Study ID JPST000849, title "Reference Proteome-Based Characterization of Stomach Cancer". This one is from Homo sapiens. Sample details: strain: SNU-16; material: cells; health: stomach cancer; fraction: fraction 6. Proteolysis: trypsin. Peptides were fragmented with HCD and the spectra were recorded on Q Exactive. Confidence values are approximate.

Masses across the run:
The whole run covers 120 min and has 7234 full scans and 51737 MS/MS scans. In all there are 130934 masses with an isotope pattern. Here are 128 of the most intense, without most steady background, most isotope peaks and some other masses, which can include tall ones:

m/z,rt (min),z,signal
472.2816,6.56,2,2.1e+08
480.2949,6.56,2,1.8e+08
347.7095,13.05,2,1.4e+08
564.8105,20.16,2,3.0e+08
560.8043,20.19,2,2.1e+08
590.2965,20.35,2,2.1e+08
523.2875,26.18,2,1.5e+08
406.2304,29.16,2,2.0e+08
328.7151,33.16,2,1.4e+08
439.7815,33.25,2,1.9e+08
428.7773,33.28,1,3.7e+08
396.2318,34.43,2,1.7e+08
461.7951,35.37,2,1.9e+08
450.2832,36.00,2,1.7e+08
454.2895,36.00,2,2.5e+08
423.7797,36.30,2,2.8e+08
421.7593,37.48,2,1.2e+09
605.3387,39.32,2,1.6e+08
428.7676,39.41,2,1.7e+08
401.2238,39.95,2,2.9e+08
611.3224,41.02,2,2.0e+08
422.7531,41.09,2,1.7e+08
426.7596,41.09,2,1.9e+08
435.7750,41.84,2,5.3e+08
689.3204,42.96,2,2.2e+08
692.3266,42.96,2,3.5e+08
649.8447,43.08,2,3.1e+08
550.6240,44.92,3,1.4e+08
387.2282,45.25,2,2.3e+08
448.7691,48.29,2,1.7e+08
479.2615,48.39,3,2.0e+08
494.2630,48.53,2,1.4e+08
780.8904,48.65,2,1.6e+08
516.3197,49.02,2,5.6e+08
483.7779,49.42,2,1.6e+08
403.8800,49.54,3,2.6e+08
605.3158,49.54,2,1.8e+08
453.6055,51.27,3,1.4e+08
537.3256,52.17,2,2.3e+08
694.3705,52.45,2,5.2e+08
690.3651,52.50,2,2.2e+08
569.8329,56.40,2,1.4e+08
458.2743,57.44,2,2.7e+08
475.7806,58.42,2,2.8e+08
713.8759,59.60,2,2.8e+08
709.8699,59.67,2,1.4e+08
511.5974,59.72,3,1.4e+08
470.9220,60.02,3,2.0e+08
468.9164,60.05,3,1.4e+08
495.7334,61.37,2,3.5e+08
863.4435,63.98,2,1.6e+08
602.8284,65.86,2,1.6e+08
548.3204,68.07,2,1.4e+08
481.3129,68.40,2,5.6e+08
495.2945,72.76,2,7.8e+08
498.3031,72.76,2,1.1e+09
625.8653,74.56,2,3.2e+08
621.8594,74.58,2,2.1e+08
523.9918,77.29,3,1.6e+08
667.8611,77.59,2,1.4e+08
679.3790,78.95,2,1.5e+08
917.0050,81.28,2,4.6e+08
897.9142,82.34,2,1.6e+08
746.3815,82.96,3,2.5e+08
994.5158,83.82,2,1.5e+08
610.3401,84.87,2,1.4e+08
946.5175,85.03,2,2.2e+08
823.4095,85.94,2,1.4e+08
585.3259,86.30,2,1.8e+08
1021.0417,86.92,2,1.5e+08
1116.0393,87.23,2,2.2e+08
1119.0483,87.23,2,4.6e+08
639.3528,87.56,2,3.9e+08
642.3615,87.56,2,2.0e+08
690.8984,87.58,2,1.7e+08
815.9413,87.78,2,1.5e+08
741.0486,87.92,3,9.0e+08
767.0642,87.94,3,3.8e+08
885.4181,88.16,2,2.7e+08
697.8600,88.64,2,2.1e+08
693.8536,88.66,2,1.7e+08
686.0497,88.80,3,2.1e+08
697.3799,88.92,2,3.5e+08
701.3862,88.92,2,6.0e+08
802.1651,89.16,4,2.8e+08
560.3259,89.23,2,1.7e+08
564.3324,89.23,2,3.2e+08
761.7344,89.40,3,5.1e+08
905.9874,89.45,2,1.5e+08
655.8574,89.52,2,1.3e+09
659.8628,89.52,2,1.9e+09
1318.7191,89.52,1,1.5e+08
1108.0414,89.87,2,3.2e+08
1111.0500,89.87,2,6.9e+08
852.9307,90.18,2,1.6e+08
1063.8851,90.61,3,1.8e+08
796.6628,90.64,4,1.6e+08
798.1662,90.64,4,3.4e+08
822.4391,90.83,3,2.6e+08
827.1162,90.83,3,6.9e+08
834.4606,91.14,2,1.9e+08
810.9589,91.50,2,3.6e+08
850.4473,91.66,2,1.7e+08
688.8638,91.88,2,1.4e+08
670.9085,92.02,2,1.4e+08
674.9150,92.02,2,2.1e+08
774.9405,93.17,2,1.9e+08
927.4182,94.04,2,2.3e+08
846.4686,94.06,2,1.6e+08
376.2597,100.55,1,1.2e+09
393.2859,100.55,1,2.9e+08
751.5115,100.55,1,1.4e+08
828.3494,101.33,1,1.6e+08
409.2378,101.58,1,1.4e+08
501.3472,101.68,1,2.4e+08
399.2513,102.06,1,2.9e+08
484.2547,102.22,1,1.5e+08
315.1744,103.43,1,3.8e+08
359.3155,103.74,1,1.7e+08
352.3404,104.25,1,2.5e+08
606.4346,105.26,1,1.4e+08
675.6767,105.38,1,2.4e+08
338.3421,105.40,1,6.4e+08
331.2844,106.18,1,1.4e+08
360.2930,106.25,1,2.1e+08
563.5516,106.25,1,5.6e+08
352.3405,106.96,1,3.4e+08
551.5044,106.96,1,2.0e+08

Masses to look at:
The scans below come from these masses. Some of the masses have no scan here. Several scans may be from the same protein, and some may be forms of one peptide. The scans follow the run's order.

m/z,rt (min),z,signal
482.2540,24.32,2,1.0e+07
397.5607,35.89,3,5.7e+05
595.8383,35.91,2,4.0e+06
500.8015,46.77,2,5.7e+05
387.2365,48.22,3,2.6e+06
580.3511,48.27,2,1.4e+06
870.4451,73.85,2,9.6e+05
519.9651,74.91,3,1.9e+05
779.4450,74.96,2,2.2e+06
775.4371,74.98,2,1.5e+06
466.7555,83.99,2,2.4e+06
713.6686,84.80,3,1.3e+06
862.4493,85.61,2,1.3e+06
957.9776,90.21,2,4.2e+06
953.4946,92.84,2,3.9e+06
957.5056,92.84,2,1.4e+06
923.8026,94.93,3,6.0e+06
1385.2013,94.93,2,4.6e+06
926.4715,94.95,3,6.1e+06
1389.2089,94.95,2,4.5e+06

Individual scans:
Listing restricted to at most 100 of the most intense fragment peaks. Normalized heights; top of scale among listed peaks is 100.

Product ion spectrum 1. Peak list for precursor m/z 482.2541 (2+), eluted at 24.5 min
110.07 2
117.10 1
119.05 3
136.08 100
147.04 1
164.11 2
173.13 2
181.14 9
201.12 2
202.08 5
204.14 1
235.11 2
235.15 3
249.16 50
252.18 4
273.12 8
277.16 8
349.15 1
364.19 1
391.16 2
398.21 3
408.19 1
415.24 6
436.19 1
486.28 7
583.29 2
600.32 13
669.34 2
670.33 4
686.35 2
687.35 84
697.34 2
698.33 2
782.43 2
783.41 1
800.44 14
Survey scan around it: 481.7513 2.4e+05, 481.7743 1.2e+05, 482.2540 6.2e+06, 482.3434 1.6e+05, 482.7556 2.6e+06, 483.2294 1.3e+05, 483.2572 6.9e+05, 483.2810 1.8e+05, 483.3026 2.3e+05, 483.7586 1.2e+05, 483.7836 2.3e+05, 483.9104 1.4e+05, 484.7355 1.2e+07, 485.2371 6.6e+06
Best match: YLSNAYAR(+6) (secure, 99%)
Fragment ions: 136.08: Imm-Y | 687.35: y6 | 249.16: a2 | 800.44: y7 | 600.32: y5 | 181.14: y1 | 277.16: b2 | 273.12: SNA internal | 486.28: y4 | 415.24: y3 | 202.08: SN internal | 670.33: y6-NH3 | 252.18: y2 | 398.21: y3-NH3 | 235.15: y2-NH3 | 669.34: y6-H2O | 173.13: LS-CO internal | 201.12: LS internal | 583.29: y5-NH3 | 164.11: y1-NH3 | 235.11: AY internal | 782.43: y7-H2O | 436.19: SNAY internal | 783.41: y7-NH3 | 349.15: NAY internal | 364.19: b3

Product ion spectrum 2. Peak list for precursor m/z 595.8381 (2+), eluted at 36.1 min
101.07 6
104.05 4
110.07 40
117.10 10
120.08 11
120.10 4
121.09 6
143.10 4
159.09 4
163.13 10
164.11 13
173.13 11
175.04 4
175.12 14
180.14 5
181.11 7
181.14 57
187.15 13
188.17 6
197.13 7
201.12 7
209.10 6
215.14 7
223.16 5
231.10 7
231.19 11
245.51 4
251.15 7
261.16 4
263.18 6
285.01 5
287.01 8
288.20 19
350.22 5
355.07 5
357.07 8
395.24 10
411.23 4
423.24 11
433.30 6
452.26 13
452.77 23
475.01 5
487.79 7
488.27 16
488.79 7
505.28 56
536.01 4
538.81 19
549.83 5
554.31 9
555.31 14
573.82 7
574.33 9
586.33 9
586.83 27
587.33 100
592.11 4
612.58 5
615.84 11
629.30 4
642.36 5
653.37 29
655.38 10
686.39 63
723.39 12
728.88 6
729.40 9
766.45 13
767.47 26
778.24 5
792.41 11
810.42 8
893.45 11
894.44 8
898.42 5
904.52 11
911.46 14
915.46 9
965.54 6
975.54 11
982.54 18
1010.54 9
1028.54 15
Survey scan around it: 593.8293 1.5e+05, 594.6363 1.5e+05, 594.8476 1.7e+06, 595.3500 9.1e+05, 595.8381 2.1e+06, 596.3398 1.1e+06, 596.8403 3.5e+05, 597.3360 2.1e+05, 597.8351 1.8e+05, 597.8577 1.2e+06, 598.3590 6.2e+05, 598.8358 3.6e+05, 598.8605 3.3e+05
Best match: R(+6)LNDFASTVR(+6) (secure, 99%)
Fragment ions: 587.33: prec-NH3++ | 686.39: y6 | 181.14: y1 | 505.28: b4 | 586.83: prec-H2O++ | 982.54: a9 | 1028.54: y9 | 911.46: b8 | 164.11: y1-NH3 | 723.39: b6 | 792.41: b7-H2O | 173.13: TV-CO internal | 893.45: b8-H2O | 120.08: Imm-F | 163.13: y1-H2O | 1010.54: b9 | 915.46: y8 | 894.44: b8-NH3 | 810.42: b7 | 201.12: TV internal | 263.18: y2-NH3 | 261.16: y5-H2O++

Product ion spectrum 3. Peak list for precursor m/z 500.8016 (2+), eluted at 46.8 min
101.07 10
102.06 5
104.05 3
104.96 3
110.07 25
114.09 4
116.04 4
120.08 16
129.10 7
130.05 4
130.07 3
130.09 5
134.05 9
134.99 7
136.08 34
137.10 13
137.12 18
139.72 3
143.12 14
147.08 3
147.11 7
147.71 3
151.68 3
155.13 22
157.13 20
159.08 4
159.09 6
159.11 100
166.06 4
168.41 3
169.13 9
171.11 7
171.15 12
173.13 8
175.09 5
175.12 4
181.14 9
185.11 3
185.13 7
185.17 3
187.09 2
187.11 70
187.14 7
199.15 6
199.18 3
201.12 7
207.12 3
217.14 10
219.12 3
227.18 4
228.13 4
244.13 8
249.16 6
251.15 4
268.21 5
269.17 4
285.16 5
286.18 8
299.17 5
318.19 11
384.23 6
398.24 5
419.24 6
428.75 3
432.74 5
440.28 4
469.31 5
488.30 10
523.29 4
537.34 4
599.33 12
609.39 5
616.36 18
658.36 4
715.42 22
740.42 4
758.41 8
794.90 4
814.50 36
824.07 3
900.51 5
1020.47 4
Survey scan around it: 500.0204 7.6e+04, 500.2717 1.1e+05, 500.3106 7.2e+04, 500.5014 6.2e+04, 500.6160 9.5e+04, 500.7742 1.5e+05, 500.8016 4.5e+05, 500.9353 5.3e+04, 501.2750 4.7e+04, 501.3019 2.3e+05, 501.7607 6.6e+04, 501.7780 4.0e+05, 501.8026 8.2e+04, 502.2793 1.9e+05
Best match: SVVVQGLYK(+8) (secure, 99%)
Fragment ions: 159.11: a2 | 187.11: b2 | 814.50: y7 | 136.08: Imm-Y | 155.13: y1 | 715.42: y6 | 616.36: y5 | 137.12: y1-H2O | 143.12: GL-CO internal | 599.33: y5-NH3 | 171.15: VV-CO internal | 318.19: y2 | 101.07: Imm-Q | 488.30: y4 | 286.18: b3 | 171.11: GL internal | 384.23: VVQG internal | 199.15: VV internal | 398.24: VQGL internal | 285.16: VQG internal | 299.17: QGL internal | 228.13: VQ internal

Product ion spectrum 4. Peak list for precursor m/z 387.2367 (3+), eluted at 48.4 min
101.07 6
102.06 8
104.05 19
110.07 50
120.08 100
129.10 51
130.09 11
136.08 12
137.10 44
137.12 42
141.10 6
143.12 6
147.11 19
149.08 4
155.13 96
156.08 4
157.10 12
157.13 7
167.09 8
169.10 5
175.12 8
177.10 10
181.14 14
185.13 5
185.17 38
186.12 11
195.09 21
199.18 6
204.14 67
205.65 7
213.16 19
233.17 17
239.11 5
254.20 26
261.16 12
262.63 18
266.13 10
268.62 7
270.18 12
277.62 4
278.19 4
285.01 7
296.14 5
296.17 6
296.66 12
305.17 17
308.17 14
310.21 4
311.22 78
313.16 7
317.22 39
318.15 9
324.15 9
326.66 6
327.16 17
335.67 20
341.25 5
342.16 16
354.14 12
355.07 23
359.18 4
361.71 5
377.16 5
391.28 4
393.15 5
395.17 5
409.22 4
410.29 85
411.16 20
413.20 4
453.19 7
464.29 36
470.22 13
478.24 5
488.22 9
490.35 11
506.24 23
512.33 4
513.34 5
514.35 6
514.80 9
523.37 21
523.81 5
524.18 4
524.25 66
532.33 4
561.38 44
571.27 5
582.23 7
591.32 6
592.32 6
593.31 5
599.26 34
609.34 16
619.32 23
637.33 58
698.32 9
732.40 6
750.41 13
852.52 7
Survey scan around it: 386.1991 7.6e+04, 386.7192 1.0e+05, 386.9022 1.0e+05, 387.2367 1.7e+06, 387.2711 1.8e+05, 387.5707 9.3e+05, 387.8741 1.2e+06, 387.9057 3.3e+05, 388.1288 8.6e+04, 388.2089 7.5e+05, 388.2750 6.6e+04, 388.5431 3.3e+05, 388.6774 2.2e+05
Best match: LGHTDILVGVK(+8) (secure, 99%)
Fragment ions: 155.13: y1 | 410.29: y4 | 311.22: y3 | 524.25: b5 | 637.33: b6 | 110.07: Imm-H | 137.12: y1-H2O | 254.20: y2 | 506.24: b5-H2O | 619.32: b6-H2O | 523.37: y5 | 411.16: GHTD internal | 262.63: b5++ | 609.34: a6 | 308.17: b3 | 750.41: b7 | 354.14: HTD internal | 270.18: LVG internal | 514.80: y10-H2O++ | 205.65: y4++ | 143.12: a2 | 296.14: GHT internal | 523.81: y10++ | 409.22: b4 | 310.21: y6-NH3++

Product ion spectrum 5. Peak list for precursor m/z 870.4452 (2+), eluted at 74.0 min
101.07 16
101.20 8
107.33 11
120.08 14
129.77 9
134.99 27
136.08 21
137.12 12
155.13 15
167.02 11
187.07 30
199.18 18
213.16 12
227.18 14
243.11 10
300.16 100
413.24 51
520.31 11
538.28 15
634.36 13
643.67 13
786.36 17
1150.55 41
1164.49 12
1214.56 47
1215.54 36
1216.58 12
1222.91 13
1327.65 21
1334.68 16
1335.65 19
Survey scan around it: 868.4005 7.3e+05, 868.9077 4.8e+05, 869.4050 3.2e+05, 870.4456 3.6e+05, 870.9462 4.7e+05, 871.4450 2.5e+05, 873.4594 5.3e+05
Best match: GEILIGGQSVTM(ox)GYYK(+8) (probable, 90%)
Fragment ions: 300.16: b3 | 413.24: b4 | 1214.56: y11 | 187.07: b2 | 136.08: Imm-Y | 1327.65: y12 | 199.18: IL-CO internal | 786.36: y6 | 101.07: Imm-Q | 538.28: y4 | 155.13: y1 | 227.18: IL internal | 137.12: y1-H2O | 243.11: GGQ internal

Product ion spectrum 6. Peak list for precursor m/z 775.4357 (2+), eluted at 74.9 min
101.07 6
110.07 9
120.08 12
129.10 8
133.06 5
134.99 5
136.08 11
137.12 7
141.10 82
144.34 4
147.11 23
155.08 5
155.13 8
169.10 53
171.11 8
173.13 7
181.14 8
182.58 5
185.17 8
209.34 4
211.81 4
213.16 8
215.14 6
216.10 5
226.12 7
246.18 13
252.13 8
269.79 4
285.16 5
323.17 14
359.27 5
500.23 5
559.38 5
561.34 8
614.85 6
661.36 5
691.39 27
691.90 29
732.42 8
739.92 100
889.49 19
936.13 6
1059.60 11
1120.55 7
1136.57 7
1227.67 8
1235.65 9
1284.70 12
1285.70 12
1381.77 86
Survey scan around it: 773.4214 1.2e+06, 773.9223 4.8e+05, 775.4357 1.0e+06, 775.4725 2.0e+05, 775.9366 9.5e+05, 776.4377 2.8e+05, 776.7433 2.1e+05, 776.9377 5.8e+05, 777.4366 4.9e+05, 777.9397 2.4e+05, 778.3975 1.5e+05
Best match: APPGPAGLSGGESLLVK (secure, 99%)
Fragment ions: 739.92: y16++ | 1381.77: y15 | 141.10: a2 | 169.10: b2 | 691.90: y15++ M+1 | 691.39: y15++ | 147.11: y1 | 889.49: y9 | 323.17: b4 | 246.18: y2 | 1285.70: y14 M+1 | 1284.70: y14 | 1059.60: y11 | 185.17: LV-CO internal | 129.10: y1-H2O | 171.11: GL internal | 213.16: LV internal | 1227.67: y13 | 252.13: PPG internal | 226.12: GPA internal | 661.36: b8 | 359.27: y3 | 559.38: y5 | 155.08: PG internal

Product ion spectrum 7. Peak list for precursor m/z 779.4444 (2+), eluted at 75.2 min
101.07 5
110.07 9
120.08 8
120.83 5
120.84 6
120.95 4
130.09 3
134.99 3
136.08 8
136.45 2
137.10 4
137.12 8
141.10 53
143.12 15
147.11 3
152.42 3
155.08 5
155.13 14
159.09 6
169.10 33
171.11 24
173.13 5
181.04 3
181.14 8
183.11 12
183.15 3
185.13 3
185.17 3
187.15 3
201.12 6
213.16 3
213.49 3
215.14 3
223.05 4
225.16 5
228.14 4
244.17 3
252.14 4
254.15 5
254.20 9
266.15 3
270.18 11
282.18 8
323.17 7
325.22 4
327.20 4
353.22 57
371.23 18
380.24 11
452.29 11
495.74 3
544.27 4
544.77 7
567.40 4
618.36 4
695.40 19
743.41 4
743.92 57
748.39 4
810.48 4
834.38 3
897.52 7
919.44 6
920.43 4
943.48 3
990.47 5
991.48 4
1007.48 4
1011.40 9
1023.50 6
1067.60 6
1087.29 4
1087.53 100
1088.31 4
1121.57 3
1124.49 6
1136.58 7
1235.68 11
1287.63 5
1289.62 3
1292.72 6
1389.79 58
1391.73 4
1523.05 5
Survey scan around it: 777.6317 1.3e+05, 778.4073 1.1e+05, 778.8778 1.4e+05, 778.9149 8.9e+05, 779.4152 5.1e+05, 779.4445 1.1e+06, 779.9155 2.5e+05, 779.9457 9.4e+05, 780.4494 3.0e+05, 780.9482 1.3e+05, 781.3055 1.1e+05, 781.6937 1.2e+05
Relative to scan 6, the neutral mass is about 8.02 Da heavier. The peaks in common include scan 6's b2 and b4. Moved by the same mass: scan 6's y1 to 155.13, y2 to 254.20, y5 to 567.40, y9 to 897.52, y11 to 1067.60.
Best match: APPGPAGLSGGESLLVK(+8) (secure, 99%)
Fragment ions: 1389.79: y15 | 743.92: y16++ | 141.10: a2 | 169.10: b2 | 695.40: y15++ | 155.13: y1 | 254.20: y2 | 137.12: y1-H2O | 897.52: y9 | 323.17: b4 | 1292.72: y14 | 1067.60: y11 | 991.48: b12 | 810.48: y8 | 252.14: PPG internal | 618.36: y13++ | 748.39: b9 | 567.40: y5 | 266.15: b3

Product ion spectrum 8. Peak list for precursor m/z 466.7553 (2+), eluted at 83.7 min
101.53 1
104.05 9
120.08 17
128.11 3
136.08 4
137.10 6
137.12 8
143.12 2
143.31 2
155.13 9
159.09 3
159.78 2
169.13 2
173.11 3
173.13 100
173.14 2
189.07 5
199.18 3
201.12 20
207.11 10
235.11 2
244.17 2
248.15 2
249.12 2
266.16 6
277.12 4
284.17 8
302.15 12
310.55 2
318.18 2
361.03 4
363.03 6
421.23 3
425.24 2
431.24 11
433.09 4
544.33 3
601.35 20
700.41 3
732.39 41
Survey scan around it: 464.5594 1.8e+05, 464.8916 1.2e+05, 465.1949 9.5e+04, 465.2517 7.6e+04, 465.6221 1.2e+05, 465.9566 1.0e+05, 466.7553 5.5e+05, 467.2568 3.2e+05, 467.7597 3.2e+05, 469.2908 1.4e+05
Best match: SLGMIFEK(+8) (probable, 95%)
Fragment ions: 173.13: a2 | 732.39: y6 | 201.12: b2 | 120.08: Imm-F | 302.15: LGM internal | 431.24: y3 | 104.05: Imm-M | 155.13: y1 | 137.12: y1-H2O | 284.17: y2 | 266.16: y2-H2O | 189.07: GM internal | 277.12: FE internal | 544.33: y4 | 249.12: FE-CO internal

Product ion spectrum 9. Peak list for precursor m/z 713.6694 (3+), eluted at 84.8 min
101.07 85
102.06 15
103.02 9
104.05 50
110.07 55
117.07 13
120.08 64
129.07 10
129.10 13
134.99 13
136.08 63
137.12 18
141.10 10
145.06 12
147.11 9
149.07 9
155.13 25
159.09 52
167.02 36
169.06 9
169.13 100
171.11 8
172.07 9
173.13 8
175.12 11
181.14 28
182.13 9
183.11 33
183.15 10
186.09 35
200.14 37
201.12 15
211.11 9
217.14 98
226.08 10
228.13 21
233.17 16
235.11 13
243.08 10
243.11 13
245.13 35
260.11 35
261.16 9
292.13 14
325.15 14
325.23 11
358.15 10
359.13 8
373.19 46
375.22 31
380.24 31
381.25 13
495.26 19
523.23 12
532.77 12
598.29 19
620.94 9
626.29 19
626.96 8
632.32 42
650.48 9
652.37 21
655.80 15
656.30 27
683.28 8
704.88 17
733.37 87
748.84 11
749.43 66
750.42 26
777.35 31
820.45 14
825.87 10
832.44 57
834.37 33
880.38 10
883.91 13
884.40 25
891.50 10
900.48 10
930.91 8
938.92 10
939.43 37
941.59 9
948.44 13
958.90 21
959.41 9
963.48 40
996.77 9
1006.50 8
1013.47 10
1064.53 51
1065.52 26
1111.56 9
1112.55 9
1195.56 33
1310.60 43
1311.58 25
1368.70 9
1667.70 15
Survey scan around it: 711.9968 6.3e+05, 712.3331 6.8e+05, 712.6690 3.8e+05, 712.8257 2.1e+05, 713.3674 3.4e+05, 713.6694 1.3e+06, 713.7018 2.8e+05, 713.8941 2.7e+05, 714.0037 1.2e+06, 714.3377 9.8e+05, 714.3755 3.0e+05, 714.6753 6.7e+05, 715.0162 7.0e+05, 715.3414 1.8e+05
Best match: IMQVNGWDMTMVTHDQAR(+6) (secure, 99%)
Fragment ions: 217.14: a2 | 733.37: y6 | 101.07: Imm-Q | 832.44: y7 | 110.07: Imm-H | 159.09: Imm-W | 1064.53: y9 | 104.05: Imm-M | 373.19: b3 | 1310.60: y11 | 632.32: y5 | 963.48: y8 | 200.14: QV-CO internal | 939.43: y16-NH3++ | 245.13: b2 | 260.11: MQ internal | 183.11: VT-H2O internal | 834.37: y14++ | 1195.56: y10 | 380.24: y3 | 777.35: y13++ | 181.14: y1 | 228.13: QV internal | 598.29: y10++ | 495.26: y4 | 655.80: y11++ | 201.12: VT internal | 883.91: y15++ | 532.77: y9++ | 748.84: y12++ | 825.87: y14-NH3++ | 938.92: y16-H2O++ | 1013.47: y17++ | 880.38: b15++ | 172.07: NG internal | 173.13: VT-CO internal | 359.13: GWD internal

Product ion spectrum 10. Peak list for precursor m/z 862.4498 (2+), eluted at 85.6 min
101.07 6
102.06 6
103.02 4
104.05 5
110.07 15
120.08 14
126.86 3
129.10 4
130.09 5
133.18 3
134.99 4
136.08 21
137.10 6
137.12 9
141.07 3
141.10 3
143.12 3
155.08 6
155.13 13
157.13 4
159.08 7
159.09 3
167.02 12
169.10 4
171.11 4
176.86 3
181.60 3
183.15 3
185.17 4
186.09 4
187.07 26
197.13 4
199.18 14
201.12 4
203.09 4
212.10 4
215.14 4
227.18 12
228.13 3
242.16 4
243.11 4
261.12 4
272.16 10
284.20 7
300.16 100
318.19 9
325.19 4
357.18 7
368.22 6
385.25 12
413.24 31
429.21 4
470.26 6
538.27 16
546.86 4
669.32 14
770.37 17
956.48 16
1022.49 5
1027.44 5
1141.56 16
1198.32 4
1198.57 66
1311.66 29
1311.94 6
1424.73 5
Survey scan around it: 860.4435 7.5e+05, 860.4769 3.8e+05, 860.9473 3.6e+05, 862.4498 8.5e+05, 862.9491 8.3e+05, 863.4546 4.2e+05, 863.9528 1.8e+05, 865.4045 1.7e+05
Against scan 5, this peptide measures about 15.99 Da lighter. The peaks in common include scan 5's b2, b3, b4, y1 and y4. Shifted by that mass: scan 5's y6 to 770.37, y11 to 1198.57, y12 to 1311.66.
Best match: GEILIGGQSVTMGYYK(+8) (secure, 99%)
Fragment ions: 300.16: b3 | 1198.57: y11 | 413.24: b4 | 1311.66: y12 | 187.07: b2 | 136.08: Imm-Y | 770.37: y6 | 538.27: y4 | 1141.56: y10 | 199.18: IL-CO internal | 669.32: y5 | 155.13: y1 | 227.18: IL internal | 385.25: a4 | 272.16: a3 | 318.19: y2 | 137.12: y1-H2O | 284.20: LIG internal | 159.08: a2 | 101.07: Imm-Q | 102.06: Imm-E | 1424.73: y13 | 104.05: Imm-M | 201.12: VT internal | 186.09: GQ internal | 243.11: GGQ internal | 171.11: IG internal | 228.13: IGG internal | 143.12: IG-CO internal

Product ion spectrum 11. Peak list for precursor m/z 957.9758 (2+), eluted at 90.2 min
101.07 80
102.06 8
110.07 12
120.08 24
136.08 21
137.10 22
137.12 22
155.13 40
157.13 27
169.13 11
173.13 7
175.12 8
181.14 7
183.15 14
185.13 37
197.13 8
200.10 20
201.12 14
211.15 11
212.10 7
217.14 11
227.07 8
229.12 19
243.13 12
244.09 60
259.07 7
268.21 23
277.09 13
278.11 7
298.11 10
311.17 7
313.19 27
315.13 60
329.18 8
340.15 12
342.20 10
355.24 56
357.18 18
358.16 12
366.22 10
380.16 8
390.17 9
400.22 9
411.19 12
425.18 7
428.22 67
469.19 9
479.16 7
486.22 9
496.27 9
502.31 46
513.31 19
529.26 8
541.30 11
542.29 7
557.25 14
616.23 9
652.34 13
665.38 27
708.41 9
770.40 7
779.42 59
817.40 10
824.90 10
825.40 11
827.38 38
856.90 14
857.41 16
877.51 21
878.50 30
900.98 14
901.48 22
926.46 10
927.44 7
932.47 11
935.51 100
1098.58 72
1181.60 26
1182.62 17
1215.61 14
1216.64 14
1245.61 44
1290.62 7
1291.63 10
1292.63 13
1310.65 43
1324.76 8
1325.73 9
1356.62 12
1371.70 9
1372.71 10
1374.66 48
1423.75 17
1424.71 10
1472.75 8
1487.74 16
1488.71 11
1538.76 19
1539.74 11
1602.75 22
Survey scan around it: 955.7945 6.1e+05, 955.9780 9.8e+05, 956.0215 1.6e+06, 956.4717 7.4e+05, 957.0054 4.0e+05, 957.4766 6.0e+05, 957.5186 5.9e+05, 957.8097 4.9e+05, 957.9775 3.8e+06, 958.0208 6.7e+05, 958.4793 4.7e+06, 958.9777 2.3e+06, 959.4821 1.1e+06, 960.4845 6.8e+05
Best match: IAQDLEM(ox)YGVNYFSIK(+8) (secure, 99%)
Fragment ions: 935.51: y8 | 101.07: Imm-Q | 1098.58: y9 | 428.22: b4 | 315.13: AQD internal | 244.09: QD internal | 779.42: y6 | 355.24: y3 | 1374.66: y11 | 502.31: y4 | 1245.61: y10 | 1310.65: y11-CH4SO | 155.13: y1 | 185.13: b2 | 878.50: y7 | 313.19: b3 | 665.38: y5 | 157.13: a2 | 120.08: Imm-F | 268.21: y2 | 137.12: y1-H2O | 136.08: Imm-Y | 200.10: AQ internal | 513.31: a5 | 229.12: DL internal | 357.18: QDL internal | 1423.75: y12-CH4SO | 857.41: y14-NH3++ | 1487.74: y12 | 201.12: SI internal | 277.09: EM(ox) internal | 358.16: DLE internal | 243.13: LE internal | 340.15: DLE-H2O internal | 411.19: b4-NH3 | 541.30: b5 | 400.22: a4 | 390.17: LEM(ox) internal | 486.22: QDLE internal | 102.06: Imm-E | 173.13: SI-CO internal | 425.18: NYF internal | 259.07: EM(ox)-H2O internal | 278.11: NY internal

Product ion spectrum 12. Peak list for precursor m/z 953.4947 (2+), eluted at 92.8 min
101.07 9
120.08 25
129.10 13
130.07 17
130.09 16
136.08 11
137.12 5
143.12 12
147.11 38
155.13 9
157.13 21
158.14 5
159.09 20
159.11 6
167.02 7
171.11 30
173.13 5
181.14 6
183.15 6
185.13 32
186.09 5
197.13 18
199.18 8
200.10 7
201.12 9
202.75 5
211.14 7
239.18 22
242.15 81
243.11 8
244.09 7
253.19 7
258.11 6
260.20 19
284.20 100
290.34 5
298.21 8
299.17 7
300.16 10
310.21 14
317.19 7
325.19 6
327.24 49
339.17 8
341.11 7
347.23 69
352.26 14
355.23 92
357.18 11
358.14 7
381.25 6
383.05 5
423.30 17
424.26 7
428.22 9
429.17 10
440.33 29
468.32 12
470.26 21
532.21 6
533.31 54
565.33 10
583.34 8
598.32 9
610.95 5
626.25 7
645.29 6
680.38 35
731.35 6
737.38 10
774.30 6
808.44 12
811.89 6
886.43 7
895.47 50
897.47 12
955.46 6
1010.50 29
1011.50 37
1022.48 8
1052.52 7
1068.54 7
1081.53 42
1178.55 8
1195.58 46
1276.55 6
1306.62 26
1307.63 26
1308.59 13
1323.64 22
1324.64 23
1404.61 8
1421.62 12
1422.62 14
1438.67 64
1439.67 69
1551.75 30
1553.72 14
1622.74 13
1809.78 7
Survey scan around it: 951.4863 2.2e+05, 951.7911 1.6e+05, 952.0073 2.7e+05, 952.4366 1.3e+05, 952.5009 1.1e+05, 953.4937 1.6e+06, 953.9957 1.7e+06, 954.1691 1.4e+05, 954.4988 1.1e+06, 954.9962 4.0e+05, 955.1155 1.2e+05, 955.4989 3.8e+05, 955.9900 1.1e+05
Best match: LGLALDQNADSQFWSLK (secure, 99%)
Fragment ions: 284.20: b3 | 355.23: b4 | 242.15: GLA internal | 347.23: y3 | 1439.67: y12 M+1 | 1438.67: y12 | 533.31: y4 | 895.47: y7 | 327.24: a4 | 1195.58: y10 | 1081.53: y9 | 147.11: y1 | 1011.50: b10 | 680.38: y5 | 185.13: LA internal | 171.11: b2 | 1551.75: y13 | 440.33: a5 | 1010.50: y8 | 1307.63: y11-NH3 M+1 | 1306.62: y11-NH3 | 120.08: Imm-F | 1324.64: y11 M+1 | 1323.64: y11 | 157.13: LA-CO internal | 159.09: Imm-W | 260.20: y2 | 130.09: y1-NH3 | 1422.62: y12-NH3 M+1 | 129.10: y1-H2O | 808.44: y6 | 1421.62: y12-NH3 | 143.12: a2 | 468.32: b5 | 357.18: LDQ internal | 300.16: ALD internal | 565.33: b6-H2O | 429.17: DQNA internal | 201.12: SL internal | 101.07: Imm-Q | 1178.55: y10-NH3 | 298.21: LAL internal | 243.11: QN internal | 583.34: b6 | 244.09: DQ internal | 358.14: DQN internal | 811.89: y14++ | 173.13: SL-CO internal | 186.09: NA internal | 158.14: LA-CO internal M+1

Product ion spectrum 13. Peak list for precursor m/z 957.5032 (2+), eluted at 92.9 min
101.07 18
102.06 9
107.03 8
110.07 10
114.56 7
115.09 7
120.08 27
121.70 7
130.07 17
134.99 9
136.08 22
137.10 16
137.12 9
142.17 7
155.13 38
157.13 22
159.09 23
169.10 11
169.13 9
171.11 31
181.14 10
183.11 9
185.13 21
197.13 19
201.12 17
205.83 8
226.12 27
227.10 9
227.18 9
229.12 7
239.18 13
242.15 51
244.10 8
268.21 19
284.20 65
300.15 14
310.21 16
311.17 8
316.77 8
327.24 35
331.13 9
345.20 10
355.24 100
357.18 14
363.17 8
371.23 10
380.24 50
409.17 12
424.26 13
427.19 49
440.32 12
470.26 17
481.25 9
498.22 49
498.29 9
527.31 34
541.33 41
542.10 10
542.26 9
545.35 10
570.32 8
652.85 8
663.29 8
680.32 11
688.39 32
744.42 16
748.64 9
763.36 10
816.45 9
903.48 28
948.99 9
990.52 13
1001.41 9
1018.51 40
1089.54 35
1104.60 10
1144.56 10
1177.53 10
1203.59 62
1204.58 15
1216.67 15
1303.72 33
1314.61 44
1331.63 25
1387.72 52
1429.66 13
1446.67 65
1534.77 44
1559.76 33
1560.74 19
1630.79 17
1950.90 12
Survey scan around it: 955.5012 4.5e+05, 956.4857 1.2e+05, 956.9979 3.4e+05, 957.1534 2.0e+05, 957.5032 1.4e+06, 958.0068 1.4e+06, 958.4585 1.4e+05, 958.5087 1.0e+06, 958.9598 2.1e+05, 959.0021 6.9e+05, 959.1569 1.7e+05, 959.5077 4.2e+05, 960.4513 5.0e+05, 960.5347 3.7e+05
Compared with scan 12, the neutral mass is about 8.02 Da heavier. Shared peaks include that scan's b2, b3 and b4. Shifted by that mass: that scan's y1 to 155.13, y2 to 268.21, y4 to 541.33, y5 to 688.39, y6 to 816.45.
Best match: LGLALDQNADSQFWSLK(+8) (secure, 99%)
Fragment ions: 355.24: b4 | 284.20: b3 | 1446.67: y12 | 1203.59: y10 | 242.15: GLA internal | 1314.61: y11-NH3 | 541.33: y4 | 1018.51: y8 | 155.13: y1 | 327.24: a4 | 1089.54: y9 | 1559.76: b14 | 688.39: y5 | 171.11: b2 | 903.48: y7 | 120.08: Imm-F | 1331.63: y11 | 159.09: Imm-W | 157.13: LA-CO internal | 185.13: LA internal | 268.21: y2 | 101.07: Imm-Q | 201.12: SL internal | 1630.79: y14 | 357.18: LDQ internal | 300.15: ALD internal | 1429.66: y12-NH3 | 816.45: y6 | 948.99: prec-NH3++ | 137.12: y1-H2O | 331.13: DSQ internal | 183.11: SL-H2O internal | 363.17: SQF internal | 229.12: LD internal

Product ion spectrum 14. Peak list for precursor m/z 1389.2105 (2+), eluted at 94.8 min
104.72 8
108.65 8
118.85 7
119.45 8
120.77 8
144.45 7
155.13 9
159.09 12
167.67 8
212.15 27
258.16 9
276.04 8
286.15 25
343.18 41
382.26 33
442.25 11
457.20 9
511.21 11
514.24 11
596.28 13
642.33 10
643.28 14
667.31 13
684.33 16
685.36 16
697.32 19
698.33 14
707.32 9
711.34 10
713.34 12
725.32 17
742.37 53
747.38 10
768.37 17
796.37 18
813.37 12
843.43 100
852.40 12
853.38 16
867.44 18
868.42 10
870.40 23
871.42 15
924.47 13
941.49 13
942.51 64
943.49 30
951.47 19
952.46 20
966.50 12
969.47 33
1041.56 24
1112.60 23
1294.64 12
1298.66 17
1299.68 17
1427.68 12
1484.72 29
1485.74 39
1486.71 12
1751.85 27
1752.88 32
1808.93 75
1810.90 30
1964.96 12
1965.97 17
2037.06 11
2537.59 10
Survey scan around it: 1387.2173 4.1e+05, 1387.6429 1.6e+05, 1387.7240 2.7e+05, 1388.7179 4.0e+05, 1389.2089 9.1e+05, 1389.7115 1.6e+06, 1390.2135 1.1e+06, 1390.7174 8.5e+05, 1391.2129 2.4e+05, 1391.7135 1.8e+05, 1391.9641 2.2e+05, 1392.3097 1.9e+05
Best match: VWGVGNEAGVGPGLGEWAVVTGSTDGIGK(+8) (secure, 99%)
Fragment ions: 843.43: y9 | 1808.93: y19 | 942.51: y10 | 742.37: y8 | 343.18: b3 | 1485.74: y15 M+1 | 382.26: y4 | 969.47: b10 | 1484.72: y15 | 212.15: y2 | 286.15: b2 | 1041.56: y11 | 1112.60: y12 | 870.40: b9 | 952.46: b10-NH3 | 951.47: b10-H2O | 796.37: b8-NH3 | 867.44: y18-H2O++ | 725.32: b7-NH3 | 1299.68: y13 M+1 | 1298.66: y13 | 685.36: y7 | 853.38: b9-NH3 | 596.28: b6-NH3 | 852.40: b9-H2O | 159.09: Imm-W | 442.25: b4 | 258.16: a2 | 155.13: y1

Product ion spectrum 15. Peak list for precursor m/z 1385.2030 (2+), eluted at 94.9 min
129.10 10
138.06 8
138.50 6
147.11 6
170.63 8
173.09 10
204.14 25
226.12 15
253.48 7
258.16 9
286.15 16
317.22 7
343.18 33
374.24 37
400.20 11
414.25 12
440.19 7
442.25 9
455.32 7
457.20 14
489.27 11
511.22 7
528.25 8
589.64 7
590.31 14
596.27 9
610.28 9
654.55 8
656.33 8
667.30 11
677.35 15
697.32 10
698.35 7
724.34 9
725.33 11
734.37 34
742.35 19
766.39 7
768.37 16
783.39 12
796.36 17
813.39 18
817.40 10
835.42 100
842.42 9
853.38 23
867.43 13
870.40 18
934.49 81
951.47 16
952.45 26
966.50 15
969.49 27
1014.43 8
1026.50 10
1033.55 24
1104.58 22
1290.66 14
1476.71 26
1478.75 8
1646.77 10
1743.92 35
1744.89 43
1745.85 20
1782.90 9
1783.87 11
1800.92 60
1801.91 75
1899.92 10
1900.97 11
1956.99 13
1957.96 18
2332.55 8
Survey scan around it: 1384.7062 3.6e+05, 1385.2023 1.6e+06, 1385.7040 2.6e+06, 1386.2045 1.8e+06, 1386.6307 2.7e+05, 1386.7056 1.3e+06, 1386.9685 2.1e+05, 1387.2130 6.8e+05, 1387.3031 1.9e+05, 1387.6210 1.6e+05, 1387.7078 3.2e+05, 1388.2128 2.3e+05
Against scan 14, the neutral mass is about 8.01 Da lighter. The peaks in common include scan 14's b2, b3, b4, b9 and b10. Shifted by that mass: scan 14's y1 to 147.11, y2 to 204.14, y4 to 374.24, y7 to 677.35, y8 to 734.37.
Best match: VWGVGNEAGVGPGLGEWAVVTGSTDGIGK (secure, 99%)
Fragment ions: 835.42: y9 | 934.49: y10 | 1800.92: y19 | 374.24: y4 | 1743.92: y18 | 734.37: y8 | 343.18: b3 | 969.49: b10 | 1476.71: y15 | 952.45: b10-NH3 | 204.14: y2 | 1033.55: y11 | 853.38: b9-NH3 | 1104.58: y12 | 742.35: b7 | 870.40: b9 | 813.39: b8 | 796.36: b8-NH3 | 951.47: b10-H2O | 286.15: b2 | 677.35: y7 | 590.31: y6 | 1290.66: y13 | 1956.99: y21 | 414.25: a4 | 400.20: WGVG internal | 489.27: y5 | 725.33: b7-NH3 | 1783.87: y19-NH3 | 129.10: y1-H2O | 1026.50: b11 | 817.40: y9-H2O | 442.25: b4 | 596.27: b6-NH3 | 724.34: b7-H2O | 1782.90: y19-H2O | 258.16: a2 | 842.42: a9 | 317.22: y3 | 147.11: y1

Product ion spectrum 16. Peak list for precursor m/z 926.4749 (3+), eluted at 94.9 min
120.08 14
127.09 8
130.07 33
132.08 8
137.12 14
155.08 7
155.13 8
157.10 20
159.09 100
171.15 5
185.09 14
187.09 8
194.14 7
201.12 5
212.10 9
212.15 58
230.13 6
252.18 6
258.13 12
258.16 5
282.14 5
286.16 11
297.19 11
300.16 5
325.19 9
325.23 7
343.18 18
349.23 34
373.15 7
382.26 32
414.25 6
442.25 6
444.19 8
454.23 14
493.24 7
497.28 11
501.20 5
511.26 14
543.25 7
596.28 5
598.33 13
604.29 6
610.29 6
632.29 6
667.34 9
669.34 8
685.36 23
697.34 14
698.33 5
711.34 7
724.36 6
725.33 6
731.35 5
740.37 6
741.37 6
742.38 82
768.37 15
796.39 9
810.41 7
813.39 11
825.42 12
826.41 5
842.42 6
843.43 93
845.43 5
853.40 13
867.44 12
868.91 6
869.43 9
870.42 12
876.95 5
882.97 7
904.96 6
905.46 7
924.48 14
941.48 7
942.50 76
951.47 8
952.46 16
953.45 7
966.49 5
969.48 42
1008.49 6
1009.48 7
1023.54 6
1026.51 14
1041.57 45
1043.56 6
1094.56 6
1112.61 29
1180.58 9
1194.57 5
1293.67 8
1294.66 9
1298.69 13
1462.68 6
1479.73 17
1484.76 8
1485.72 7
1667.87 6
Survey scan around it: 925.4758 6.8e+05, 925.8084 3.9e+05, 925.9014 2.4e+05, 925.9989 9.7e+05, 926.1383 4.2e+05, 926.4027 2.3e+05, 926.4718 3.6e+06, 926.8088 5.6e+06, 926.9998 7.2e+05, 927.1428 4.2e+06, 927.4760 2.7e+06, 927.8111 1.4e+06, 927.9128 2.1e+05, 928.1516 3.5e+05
Same neutral mass as scan 14, at another charge and at about the same time. Shared peaks include scan 14's y2, y4, y7, y8, y9, y10, y11 and y12.
Best match: VWGVGNEAGVGPGLGEWAVVTGSTDGIGK(+8) (secure, 99%)
Fragment ions: 159.09: Imm-W | 843.43: y9 | 742.38: y8 | 942.50: y10 | 212.15: y2 | 1041.57: y11 | 969.48: b10 | 382.26: y4 | 1112.61: y12 | 685.36: y7 | 157.10: GV internal | 343.18: b3 | 1479.73: b16 | 952.46: b10-NH3 | 454.23: PGLGE internal | 1026.51: b11 | 137.12: y1-H2O | 1298.69: y13 | 598.33: y6 | 825.42: y9-H2O | 258.13: WA internal | 870.42: b9 | 286.16: b2 | 497.28: y5 | 813.39: b8 | 212.10: GPG internal | 1180.58: b13 | 1294.66: b14 M+1 | 325.19: GPGL internal | 444.19: GEWA internal | 1293.67: b14 | 127.09: GP-CO internal | 1484.76: y15 | 155.13: y1 | 951.47: b10-H2O | 1009.48: b11-NH3 | 905.46: y19++ M+1 | 325.23: y3 | 373.15: GEW internal | 194.14: y2-H2O | 941.48: a10 | 155.08: GP internal | 414.25: a4 | 842.42: a9 | 725.33: b7-NH3 | 442.25: b4 | 904.96: y19++ | 230.13: WA-CO internal | 1008.49: b11-H2O | 826.41: y9-NH3 | 282.14: LGE-H2O internal | 258.16: a2 | 596.28: b6-NH3 | 300.16: LGE internal | 201.12: VT internal

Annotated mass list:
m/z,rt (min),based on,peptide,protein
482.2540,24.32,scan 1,YLSNAYAR(+6),CLIC1
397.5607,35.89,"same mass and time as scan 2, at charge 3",R(+6)LNDFASTVR(+6),COX5A
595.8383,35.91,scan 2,R(+6)LNDFASTVR(+6),COX5A
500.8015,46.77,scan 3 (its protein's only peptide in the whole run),SVVVQGLYK(+8),KBTBD2 (rests on one peptide)
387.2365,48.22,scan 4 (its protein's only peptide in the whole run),LGHTDILVGVK(+8),EXOSC7 (rests on one peptide)
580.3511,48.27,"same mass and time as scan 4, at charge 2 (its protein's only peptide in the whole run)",LGHTDILVGVK(+8),EXOSC7 (rests on one peptide)
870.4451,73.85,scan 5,GEILIGGQSVTM(ox)GYYK(+8),ACSL3
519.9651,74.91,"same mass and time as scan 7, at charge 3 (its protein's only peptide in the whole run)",APPGPAGLSGGESLLVK(+8),STRN4 (rests on one peptide)
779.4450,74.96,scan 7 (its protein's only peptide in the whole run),APPGPAGLSGGESLLVK(+8),STRN4 (rests on one peptide)
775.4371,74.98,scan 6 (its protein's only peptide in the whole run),APPGPAGLSGGESLLVK,STRN4 (rests on one peptide)
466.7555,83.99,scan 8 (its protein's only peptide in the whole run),SLGMIFEK(+8),OTC (rests on one peptide)
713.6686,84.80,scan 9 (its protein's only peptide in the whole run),IMQVNGWDMTMVTHDQAR(+6),TAX1BP3 (rests on one peptide)
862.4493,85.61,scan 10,GEILIGGQSVTMGYYK(+8),ACSL3
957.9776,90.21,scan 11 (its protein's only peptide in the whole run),IAQDLEM(ox)YGVNYFSIK(+8),MSN (rests on one peptide)
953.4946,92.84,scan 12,LGLALDQNADSQFWSLK,CRYBG1
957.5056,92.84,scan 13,LGLALDQNADSQFWSLK(+8),CRYBG1
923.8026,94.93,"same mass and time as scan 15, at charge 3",VWGVGNEAGVGPGLGEWAVVTGSTDGIGK,HSD17B12
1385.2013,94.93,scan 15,VWGVGNEAGVGPGLGEWAVVTGSTDGIGK,HSD17B12
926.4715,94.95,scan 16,VWGVGNEAGVGPGLGEWAVVTGSTDGIGK(+8),HSD17B12
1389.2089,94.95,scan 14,VWGVGNEAGVGPGLGEWAVVTGSTDGIGK(+8),HSD17B12